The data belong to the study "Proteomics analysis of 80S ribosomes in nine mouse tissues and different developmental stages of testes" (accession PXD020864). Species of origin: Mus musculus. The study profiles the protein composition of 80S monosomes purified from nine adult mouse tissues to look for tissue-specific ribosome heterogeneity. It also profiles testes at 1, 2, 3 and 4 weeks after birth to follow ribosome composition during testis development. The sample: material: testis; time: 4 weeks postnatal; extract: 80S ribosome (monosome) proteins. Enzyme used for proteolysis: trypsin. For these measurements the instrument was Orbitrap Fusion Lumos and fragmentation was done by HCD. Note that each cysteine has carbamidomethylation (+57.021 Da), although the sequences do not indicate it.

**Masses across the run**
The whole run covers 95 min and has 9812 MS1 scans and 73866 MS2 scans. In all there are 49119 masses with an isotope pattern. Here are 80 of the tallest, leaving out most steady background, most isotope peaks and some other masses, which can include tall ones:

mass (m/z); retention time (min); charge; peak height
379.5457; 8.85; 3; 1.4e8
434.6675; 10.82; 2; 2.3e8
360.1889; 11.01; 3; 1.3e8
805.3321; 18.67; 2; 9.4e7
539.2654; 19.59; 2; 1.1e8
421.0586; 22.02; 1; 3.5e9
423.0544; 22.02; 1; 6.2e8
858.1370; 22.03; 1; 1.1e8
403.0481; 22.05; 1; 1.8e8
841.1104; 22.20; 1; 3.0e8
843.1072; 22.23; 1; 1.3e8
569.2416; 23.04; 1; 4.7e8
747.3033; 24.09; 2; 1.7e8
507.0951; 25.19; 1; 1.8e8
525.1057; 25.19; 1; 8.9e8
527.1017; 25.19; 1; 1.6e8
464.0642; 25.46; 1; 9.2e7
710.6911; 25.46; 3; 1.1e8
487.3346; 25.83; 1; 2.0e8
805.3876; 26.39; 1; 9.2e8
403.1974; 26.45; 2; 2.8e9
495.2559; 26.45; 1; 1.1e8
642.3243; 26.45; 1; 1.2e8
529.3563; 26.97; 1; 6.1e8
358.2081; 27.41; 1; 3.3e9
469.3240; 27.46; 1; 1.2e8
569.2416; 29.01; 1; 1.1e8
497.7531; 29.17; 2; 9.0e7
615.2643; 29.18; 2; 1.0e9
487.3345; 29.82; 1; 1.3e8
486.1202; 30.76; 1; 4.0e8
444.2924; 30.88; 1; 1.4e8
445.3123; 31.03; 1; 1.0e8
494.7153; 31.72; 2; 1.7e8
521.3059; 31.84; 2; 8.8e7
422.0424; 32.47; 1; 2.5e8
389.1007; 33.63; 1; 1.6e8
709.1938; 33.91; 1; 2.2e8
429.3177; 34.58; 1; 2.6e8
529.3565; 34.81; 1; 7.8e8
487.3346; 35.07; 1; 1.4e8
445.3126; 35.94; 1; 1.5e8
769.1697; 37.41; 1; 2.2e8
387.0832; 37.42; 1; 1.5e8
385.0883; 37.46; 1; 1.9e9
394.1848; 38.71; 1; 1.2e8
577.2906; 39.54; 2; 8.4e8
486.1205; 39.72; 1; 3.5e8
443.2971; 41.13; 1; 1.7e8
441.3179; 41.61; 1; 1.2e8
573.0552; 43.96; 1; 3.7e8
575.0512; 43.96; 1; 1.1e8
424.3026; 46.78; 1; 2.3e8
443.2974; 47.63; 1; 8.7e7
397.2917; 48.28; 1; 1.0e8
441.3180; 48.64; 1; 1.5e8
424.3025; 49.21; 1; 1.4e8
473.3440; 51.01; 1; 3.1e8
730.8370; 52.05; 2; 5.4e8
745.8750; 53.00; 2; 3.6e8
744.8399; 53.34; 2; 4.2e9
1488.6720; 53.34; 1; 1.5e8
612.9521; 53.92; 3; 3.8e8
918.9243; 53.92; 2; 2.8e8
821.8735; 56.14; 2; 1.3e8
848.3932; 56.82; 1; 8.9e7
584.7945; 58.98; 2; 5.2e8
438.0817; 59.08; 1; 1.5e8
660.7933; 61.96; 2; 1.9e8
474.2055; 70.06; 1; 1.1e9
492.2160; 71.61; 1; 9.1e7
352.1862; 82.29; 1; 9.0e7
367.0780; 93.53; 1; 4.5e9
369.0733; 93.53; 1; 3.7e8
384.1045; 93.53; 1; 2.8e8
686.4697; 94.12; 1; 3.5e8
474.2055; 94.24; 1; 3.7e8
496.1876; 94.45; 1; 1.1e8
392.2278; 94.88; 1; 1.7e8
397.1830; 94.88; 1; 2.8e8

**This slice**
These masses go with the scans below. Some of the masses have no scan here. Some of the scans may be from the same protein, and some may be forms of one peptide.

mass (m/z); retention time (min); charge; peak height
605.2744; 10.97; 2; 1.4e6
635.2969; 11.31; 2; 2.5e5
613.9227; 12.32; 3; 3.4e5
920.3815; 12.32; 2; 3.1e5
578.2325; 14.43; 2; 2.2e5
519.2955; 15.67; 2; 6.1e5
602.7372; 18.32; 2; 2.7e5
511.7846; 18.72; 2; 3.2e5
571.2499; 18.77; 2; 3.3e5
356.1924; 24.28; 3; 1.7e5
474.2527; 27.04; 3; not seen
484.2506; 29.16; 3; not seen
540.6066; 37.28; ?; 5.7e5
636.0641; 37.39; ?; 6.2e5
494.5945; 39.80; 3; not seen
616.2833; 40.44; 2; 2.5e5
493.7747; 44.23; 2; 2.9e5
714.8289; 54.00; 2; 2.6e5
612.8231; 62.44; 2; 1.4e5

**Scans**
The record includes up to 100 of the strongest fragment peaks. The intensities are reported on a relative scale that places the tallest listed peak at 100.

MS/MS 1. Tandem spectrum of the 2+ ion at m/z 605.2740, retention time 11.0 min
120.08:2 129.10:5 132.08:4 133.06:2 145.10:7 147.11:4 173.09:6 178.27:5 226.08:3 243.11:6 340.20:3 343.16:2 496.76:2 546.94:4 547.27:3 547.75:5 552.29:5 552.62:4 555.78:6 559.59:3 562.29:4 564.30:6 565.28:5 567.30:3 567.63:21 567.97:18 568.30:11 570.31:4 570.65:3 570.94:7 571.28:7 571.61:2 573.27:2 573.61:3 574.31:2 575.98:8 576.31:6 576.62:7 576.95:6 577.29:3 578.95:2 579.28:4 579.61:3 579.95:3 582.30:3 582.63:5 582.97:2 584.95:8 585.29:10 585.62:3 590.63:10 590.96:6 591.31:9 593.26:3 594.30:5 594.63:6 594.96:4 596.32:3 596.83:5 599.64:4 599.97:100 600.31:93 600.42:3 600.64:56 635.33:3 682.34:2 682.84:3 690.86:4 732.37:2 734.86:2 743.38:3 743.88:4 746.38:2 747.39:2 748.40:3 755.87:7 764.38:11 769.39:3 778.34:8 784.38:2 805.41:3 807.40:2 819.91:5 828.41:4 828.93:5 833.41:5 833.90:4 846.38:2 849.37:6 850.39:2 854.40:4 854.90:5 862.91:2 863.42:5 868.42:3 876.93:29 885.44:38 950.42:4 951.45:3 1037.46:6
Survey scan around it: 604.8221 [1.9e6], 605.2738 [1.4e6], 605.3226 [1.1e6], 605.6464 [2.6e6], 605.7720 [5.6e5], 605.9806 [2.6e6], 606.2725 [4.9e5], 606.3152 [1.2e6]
Candidate: TASTAGQADMEK (very likely)
From: Meiosis-specific coiled-coil domain-containing protein MEIOC (Meioc, A2AG06)
Ions assigned: 778.34 y7; 145.10 a2; 1037.46 y10; 173.09 b2; 849.37 y8; 129.10 y1-18; 147.11 y1; 950.42 y9; 593.26 y5; 343.16 b4-18

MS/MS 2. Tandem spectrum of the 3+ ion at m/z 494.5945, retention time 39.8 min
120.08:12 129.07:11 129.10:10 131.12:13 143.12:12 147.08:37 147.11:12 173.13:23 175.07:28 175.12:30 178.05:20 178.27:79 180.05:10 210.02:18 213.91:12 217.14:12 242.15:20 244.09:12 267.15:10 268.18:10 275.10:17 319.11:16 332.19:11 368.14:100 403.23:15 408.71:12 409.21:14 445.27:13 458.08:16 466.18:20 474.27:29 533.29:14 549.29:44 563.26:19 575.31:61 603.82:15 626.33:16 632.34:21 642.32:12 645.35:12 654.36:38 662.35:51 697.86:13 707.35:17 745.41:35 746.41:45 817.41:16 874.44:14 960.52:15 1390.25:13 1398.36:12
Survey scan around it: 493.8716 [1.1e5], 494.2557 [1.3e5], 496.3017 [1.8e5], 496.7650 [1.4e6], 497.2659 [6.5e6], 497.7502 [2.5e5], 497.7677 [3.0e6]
Candidate: SSPLHANISTALDR (near certain)
From: Meiosis-specific coiled-coil domain-containing protein MEIOC (Meioc, A2AG06)
Ions assigned: 575.31 y5; 662.35 y6; 549.29 y10^2; 654.36 y12^2; 147.08 a2; 175.12 y1; 474.27 y4; 175.07 b2; 707.35 b7; 960.52 y9; 403.23 y3; 533.29 internal PLHAN; 697.86 y13^2; 645.35 y12-18^2

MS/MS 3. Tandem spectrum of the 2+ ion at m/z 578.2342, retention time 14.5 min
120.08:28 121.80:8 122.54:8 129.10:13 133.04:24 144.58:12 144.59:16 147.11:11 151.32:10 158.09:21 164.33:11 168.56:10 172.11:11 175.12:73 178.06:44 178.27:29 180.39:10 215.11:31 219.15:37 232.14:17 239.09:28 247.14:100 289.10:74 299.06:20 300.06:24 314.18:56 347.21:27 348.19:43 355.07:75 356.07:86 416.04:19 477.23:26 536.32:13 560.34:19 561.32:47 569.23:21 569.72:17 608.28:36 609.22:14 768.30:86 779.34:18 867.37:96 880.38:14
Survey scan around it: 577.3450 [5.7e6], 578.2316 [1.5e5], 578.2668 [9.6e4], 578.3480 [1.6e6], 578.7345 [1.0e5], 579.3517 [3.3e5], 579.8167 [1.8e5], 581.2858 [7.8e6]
Candidate: CQVCMESGGK (near certain)
From: UDP-N-acetylglucosamine transferase subunit ALG13 (Alg13, Q9D8C3)
Ions assigned: 867.37 y8; 768.30 y7; 289.10 b2; 348.19 y4; 608.28 y6; 477.23 y5; 133.04 a1; 569.23 precursor-18^2; 569.72 precursor-17^2; 129.10 y1-18; 147.11 y1

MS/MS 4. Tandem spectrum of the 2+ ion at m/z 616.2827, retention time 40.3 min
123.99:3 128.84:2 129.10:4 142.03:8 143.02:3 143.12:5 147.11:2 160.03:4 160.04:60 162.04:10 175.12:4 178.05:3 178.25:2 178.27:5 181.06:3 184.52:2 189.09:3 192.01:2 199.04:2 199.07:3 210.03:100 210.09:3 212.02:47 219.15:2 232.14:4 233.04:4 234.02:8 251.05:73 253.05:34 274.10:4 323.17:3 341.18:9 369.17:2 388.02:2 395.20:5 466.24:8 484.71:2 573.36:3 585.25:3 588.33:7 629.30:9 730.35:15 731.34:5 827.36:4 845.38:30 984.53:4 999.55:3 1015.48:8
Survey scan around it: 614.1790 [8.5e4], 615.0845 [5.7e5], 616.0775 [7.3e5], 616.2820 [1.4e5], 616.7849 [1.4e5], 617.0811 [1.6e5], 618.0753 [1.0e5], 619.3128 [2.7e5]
Candidate: ESGIDTYAYGR (near certain)
From: Meiosis-specific coiled-coil domain-containing protein MEIOC (Meioc, A2AG06)
Ions assigned: 845.38 y7; 730.35 y6; 629.30 y5; 466.24 y4; 1015.48 y9; 395.20 y3; 827.36 y7-18; 175.12 y1; 274.10 b3; 232.14 y2; 585.25 b6-18; 189.09 a2; 199.07 b2-18

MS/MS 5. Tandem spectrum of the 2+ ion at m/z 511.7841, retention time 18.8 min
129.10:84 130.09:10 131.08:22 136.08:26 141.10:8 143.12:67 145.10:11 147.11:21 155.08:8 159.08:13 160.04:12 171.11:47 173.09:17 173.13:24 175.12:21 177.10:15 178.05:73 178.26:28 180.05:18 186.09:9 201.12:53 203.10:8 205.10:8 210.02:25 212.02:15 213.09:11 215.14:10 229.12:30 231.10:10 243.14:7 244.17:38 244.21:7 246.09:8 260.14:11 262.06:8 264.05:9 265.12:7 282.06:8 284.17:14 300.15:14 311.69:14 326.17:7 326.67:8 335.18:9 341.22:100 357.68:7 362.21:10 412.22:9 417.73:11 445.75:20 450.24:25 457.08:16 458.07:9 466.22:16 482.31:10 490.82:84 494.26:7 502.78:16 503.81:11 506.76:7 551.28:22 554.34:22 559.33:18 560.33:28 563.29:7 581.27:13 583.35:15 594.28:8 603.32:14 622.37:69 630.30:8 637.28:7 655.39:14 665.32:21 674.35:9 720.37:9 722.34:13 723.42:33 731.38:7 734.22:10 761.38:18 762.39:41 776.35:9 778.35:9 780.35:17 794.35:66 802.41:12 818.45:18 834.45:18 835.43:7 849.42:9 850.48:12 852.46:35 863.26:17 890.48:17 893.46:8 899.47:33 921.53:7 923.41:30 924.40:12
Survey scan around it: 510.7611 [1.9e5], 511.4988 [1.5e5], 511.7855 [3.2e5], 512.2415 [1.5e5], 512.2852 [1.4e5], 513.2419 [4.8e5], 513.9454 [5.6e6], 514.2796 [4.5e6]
Candidate: GLETPLQHK (near certain)
From: Meiosis-specific coiled-coil domain-containing protein MEIOC (Meioc, A2AG06)
Ions assigned: 129.10 y1-18; 622.37 y5; 143.12 a2; 171.11 b2; 852.46 y7; 723.42 y6; 147.11 y1; 834.45 y7-18; 502.78 precursor-18^2; 311.69 y5^2; 300.15 b3; 284.17 y2; 417.73 y7-18^2; 130.09 y1-17; 362.21 y6^2; 412.22 y3; 835.43 y7-17

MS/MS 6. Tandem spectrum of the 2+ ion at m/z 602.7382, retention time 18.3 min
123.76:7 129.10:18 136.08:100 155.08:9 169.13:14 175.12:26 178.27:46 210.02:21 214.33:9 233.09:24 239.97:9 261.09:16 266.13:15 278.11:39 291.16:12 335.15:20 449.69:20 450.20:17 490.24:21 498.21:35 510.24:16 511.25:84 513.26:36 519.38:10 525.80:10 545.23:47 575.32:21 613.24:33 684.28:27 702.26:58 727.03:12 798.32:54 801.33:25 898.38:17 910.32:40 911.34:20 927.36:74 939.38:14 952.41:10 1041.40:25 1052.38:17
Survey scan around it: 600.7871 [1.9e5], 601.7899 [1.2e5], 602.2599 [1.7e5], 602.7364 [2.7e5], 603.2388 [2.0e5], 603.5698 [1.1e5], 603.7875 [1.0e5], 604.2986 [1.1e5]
Candidate: YNENADYCR (near certain)
From: Meiosis-specific coiled-coil domain-containing protein MEIOC (Meioc, A2AG06)
Ions assigned: 136.08 immonium Y; 927.36 y7; 798.32 y6; 278.11 b2; 498.21 y3; 613.24 y4; 684.28 y5; 175.12 y1; 1041.40 y8; 335.15 y2; 261.09 b2-17

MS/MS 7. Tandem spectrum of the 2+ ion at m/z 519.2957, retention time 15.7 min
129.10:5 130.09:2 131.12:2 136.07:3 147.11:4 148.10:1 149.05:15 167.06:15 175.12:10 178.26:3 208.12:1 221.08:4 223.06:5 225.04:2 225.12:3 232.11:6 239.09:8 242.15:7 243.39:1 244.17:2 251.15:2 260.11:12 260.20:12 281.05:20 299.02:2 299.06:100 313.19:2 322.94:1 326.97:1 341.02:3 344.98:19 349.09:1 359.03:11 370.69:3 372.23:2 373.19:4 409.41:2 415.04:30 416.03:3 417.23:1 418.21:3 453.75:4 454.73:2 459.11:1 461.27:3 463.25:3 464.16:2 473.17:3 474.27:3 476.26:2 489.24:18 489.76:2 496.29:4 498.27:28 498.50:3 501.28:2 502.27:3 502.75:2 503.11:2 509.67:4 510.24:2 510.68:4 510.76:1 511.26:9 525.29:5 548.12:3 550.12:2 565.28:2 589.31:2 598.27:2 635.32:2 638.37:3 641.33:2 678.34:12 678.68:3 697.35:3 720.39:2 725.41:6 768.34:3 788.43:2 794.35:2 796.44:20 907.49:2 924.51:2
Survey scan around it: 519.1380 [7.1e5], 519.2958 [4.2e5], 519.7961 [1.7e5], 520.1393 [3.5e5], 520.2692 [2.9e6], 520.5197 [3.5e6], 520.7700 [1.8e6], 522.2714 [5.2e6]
Candidate: IQASLGGHVR (very likely)
From: Long-chain-fatty-acid--CoA ligase 6 (Acsl6, Q91WC3)
Ions assigned: 796.44 y8; 175.12 y1; 242.15 b2; 725.41 y7; 525.29 y5; 453.75 y9-18^2; 225.12 b2-17; 638.37 y6; 924.51 y9; 907.49 y9-17; 313.19 b3

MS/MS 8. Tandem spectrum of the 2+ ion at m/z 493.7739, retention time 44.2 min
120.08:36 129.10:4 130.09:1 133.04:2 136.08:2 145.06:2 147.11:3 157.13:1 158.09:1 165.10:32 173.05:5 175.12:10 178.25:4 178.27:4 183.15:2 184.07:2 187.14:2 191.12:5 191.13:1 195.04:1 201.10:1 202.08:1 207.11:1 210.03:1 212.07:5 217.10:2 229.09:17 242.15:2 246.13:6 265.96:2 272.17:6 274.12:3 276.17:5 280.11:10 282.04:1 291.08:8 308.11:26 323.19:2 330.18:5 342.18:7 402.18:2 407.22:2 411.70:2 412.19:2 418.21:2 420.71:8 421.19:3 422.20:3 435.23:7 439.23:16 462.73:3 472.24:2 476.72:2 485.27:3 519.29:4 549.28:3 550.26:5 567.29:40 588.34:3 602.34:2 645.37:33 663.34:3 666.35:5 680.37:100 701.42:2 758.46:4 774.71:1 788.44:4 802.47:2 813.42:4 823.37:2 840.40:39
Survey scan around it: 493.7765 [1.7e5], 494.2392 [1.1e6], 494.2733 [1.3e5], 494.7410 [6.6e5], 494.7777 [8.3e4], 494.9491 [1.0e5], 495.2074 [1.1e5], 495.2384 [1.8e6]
Candidate: NNLPIPYR (very likely)
From: Meiosis-specific coiled-coil domain-containing protein MEIOC (Meioc, A2AG06)
Ions assigned: 645.37 y5; 229.09 b2; 439.23 b4; 175.12 y1; 435.23 y3; 342.18 b3; 212.07 b2-17; 758.46 y6; 422.20 b4-17; 136.08 immonium Y; 418.21 y3-17; 158.09 y1-17; 201.10 a2

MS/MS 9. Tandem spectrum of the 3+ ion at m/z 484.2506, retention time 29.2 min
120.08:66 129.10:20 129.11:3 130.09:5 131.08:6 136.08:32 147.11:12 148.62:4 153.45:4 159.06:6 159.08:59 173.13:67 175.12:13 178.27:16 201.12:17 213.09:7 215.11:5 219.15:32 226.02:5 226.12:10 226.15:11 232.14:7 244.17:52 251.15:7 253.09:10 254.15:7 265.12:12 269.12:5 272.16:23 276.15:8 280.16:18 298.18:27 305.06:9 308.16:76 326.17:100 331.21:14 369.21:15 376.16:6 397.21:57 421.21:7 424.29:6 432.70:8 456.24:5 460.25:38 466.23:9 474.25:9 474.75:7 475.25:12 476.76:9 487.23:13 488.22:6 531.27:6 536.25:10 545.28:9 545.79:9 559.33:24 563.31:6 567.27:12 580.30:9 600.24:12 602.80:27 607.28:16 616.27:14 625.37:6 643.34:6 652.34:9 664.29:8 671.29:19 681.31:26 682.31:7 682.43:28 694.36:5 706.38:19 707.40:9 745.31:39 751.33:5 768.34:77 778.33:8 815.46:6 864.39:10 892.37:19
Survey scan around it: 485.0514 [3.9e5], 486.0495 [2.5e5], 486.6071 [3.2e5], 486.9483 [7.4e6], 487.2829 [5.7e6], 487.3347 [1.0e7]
Candidate: FVDHHDLLTEPK (near certain)
From: Meiosis-specific coiled-coil domain-containing protein MEIOC (Meioc, A2AG06)
Ions assigned: 120.08 immonium F; 244.17 y2; 219.15 a2; 682.43 y6-18; 602.80 y10^2; 129.10 y1-18; 147.11 y1; 226.15 y2-18; 864.39 b7; 545.79 y9^2 13C; 652.34 y11^2; 545.28 y9^2; 476.76 y8^2; 474.25 y4; 432.70 b7^2; 376.16 b6^2; 815.46 y7; 643.34 y11-18^2; 751.33 b6; 456.24 y4-18; 130.09 y1-17
Looks chimeric with: RSENEEFVEVGR (3+), giving 175.12 y1; 232.14 y2; 331.21 y3; 460.25 y4; 487.23 b4; 616.27 b5; 745.31 b6

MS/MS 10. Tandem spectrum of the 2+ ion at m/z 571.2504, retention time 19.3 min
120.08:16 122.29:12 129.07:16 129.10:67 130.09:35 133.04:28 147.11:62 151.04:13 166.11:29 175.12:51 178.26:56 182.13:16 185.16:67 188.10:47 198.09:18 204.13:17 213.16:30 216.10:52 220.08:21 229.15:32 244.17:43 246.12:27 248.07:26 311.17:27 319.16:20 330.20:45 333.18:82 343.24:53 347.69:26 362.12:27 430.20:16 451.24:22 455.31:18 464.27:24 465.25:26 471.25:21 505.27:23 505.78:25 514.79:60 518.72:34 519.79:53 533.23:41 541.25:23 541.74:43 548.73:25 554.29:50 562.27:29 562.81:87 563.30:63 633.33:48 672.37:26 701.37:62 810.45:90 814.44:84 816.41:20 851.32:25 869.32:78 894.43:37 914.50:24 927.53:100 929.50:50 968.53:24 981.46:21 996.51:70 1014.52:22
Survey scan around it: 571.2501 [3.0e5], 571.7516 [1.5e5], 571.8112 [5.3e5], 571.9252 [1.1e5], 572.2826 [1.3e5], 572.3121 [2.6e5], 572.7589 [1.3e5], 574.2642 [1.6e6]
Candidate: CSNFSVQDGK (very likely)
From: Meiosis-specific coiled-coil domain-containing protein MEIOC (Meioc, A2AG06)
Ions assigned: 129.10 y1-18; 147.11 y1; 633.33 y6; 894.43 y8; 130.09 y1-17; 133.04 a1; 362.12 b3; 248.07 b2; 981.46 y9; 220.08 a2; 319.16 y3; 204.13 y2; 430.20 y4-17; 120.08 immonium F

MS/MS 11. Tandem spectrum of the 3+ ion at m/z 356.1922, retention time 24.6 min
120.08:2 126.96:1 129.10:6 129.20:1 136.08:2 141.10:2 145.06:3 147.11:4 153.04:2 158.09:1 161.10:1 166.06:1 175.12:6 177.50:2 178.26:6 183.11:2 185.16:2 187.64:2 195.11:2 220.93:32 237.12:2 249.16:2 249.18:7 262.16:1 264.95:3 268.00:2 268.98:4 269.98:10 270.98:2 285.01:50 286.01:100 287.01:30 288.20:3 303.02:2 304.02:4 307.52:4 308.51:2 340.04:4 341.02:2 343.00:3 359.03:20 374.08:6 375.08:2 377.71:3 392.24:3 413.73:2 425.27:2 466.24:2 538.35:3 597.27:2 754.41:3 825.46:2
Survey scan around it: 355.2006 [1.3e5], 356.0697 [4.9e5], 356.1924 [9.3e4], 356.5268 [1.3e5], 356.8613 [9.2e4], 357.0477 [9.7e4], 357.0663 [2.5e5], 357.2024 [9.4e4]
Candidate: SGPASELHIR (very likely)
From: Meiosis-specific coiled-coil domain-containing protein MEIOC (Meioc, A2AG06)
Ions assigned: 175.12 y1; 754.41 y6; 538.35 y4; 145.06 b2; 377.71 y6^2; 288.20 y2; 825.46 y7; 425.27 y3; 158.09 y1-17

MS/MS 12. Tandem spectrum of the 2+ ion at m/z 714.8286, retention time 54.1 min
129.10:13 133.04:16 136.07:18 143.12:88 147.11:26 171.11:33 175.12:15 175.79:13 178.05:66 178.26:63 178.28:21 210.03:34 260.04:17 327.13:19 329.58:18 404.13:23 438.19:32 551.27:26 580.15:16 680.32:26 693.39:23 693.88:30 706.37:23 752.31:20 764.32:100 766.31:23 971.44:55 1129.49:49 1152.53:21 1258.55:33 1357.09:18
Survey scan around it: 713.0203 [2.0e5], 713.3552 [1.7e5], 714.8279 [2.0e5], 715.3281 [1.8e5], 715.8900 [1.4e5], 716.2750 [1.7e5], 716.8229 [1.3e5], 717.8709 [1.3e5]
Candidate: GIEGTYQELCMK (near certain)
From: Long-chain-fatty-acid--CoA ligase 6 (Acsl6, Q91WC3)
Ions assigned: 143.12 a2; 971.44 y7; 1129.49 y9; 171.11 b2; 1258.55 y10; 438.19 y3; 147.11 y1; 551.27 y4; 680.32 y5; 136.07 immonium Y; 133.04 immonium C(cam); 129.10 y1-18

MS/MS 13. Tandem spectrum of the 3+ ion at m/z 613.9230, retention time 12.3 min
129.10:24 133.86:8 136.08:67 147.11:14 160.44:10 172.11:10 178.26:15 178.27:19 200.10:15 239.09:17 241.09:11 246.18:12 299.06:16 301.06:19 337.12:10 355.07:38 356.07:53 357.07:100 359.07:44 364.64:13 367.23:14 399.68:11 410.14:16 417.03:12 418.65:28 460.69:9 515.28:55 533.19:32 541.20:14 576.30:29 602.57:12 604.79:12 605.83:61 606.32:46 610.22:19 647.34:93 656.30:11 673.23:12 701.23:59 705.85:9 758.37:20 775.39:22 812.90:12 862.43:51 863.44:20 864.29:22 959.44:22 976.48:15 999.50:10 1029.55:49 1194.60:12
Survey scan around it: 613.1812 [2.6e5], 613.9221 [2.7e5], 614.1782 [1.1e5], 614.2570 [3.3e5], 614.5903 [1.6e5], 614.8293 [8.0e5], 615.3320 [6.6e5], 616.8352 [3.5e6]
Candidate: SDHSNCYNSQANDTVK (near certain)
From: Meiosis-specific coiled-coil domain-containing protein MEIOC (Meioc, A2AG06)
Ions assigned: 647.34 y6; 136.08 immonium Y; 701.23 b6; 862.43 y8; 533.19 b9^2; 576.30 y5; 129.10 y1-18; 959.44 y9-17; 775.39 y7; 864.29 b7; 758.37 y7-17; 976.48 y9; 147.11 y1; 541.20 b5; 673.23 a6; 246.18 y2

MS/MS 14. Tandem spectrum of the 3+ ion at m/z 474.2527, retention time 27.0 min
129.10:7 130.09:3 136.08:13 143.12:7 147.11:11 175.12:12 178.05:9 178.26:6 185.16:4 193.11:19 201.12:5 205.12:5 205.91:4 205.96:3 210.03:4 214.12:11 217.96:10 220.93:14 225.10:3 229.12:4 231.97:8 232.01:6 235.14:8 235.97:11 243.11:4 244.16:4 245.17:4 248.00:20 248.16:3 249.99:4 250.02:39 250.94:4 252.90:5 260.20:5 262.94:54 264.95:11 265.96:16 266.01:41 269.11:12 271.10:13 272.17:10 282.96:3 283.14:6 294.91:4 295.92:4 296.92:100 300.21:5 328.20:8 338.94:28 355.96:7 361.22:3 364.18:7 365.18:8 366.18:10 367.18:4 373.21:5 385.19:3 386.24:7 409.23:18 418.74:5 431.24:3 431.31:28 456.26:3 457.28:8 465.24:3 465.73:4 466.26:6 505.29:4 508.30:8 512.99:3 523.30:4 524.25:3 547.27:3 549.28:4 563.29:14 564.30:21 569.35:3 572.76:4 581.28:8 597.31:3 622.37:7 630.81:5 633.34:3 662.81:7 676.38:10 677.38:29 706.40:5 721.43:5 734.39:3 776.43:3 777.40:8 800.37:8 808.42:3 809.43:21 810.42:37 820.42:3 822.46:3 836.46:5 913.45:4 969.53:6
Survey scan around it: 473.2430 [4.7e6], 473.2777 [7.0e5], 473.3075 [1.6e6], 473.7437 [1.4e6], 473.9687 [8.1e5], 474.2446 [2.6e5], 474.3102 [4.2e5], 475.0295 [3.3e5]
Candidate: LNSHFSNLVHPR (very likely)
From: ATP-dependent RNA helicase DDX25 (Ddx25, Q9QY15)
Ions assigned: 409.23 y3; 175.12 y1; 272.17 y2; 581.28 b5-18; 508.30 y4; 800.37 b7; 969.53 y8; 205.12 y3^2; 913.45 b8; 822.46 y7; 597.31 y10^2

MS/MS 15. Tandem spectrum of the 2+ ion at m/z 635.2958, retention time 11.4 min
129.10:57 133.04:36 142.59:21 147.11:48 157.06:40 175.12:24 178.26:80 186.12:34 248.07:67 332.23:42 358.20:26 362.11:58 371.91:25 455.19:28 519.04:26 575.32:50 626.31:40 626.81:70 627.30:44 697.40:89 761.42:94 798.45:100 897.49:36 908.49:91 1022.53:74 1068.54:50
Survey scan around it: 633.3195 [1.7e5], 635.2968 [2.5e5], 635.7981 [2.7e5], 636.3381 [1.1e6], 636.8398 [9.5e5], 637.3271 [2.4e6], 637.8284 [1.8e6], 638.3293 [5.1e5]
Against scan 10, this peptide measures about 128.09 Da heavier. The peaks in common include that scan's b2, b3 and y1. Shifted by that mass: scan 10's y2 to 332.23 (y3 here), y6 to 761.42 (y7 here), y8 to 1022.53 (y9 here).
Candidate: CSNFSVQDGKK (near certain)
From: Meiosis-specific coiled-coil domain-containing protein MEIOC (Meioc, A2AG06)
Ions assigned: 761.42 y7; 908.49 y8; 1022.53 y9; 248.07 b2; 362.11 b3; 129.10 y1-18; 575.32 y5; 147.11 y1; 332.23 y3; 133.04 a1; 186.12 internal GK

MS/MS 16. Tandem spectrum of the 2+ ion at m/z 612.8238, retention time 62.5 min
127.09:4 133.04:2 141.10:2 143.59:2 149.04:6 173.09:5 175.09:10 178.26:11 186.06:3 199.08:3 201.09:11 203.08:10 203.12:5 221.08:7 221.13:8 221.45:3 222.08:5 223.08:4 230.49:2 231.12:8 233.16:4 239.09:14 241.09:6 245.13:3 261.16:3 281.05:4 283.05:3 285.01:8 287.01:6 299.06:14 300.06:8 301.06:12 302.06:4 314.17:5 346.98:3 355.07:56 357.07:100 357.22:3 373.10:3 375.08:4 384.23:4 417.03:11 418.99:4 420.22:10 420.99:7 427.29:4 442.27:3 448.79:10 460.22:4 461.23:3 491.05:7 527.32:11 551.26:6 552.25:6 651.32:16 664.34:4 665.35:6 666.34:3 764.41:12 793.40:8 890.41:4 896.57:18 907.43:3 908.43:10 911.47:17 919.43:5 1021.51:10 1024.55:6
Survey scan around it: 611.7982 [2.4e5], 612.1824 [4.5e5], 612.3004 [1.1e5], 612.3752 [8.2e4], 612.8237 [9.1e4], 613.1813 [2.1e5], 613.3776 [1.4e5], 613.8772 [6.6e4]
Candidate: AEIFLSQFNR (very likely)
From: Meiosis-specific coiled-coil domain-containing protein MEIOC (Meioc, A2AG06)
Ions assigned: 911.47 y7; 651.32 y5; 764.41 y6; 201.09 b2; 1024.55 y8; 314.17 b3; 173.09 a2; 461.23 b4
Looks chimeric with: AMLDQLMGTSR (2+), giving 203.08 b2; 420.22 y4; 551.26 y5; 664.34 y6; 907.43 y8

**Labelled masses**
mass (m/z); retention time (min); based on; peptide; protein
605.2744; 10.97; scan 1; TASTAGQADMEK; Meioc
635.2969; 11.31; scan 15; CSNFSVQDGKK; Meioc
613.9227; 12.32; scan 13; SDHSNCYNSQANDTVK; Meioc
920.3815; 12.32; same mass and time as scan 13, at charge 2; SDHSNCYNSQANDTVK; Meioc
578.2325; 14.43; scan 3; CQVCMESGGK; Alg13
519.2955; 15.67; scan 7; IQASLGGHVR; Acsl6
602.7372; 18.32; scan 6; YNENADYCR; Meioc
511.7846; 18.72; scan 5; GLETPLQHK; Meioc
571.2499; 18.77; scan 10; CSNFSVQDGK; Meioc
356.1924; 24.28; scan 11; SGPASELHIR; Meioc
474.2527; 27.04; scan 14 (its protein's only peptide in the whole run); LNSHFSNLVHPR; Ddx25 (rests on one peptide)
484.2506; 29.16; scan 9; FVDHHDLLTEPK; Meioc
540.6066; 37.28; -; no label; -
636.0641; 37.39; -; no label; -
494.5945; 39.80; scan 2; SSPLHANISTALDR; Meioc
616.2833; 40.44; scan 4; ESGIDTYAYGR; Meioc
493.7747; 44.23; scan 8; NNLPIPYR; Meioc
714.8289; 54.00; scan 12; GIEGTYQELCMK; Acsl6
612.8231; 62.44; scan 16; AEIFLSQFNR; Meioc

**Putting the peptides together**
- Scans 1, 2, 4, 5, 6, 8, 9, 10, 11, 13, 15 and 16: 12 peptides of Meiosis-specific coiled-coil domain-containing protein MEIOC (Meioc, A2AG06). These scans cover residues 177-188, 247-262, 287-297, 304-312, 314-332, 347-357, 491-498, 758-767, 842-855 and 923-934 of its 965 residues.
- Scans 7 and 12: 2 peptides of Long-chain-fatty-acid--CoA ligase 6 (Acsl6, Q91WC3). These scans cover residues 420-429 and 616-627 of its 697 residues.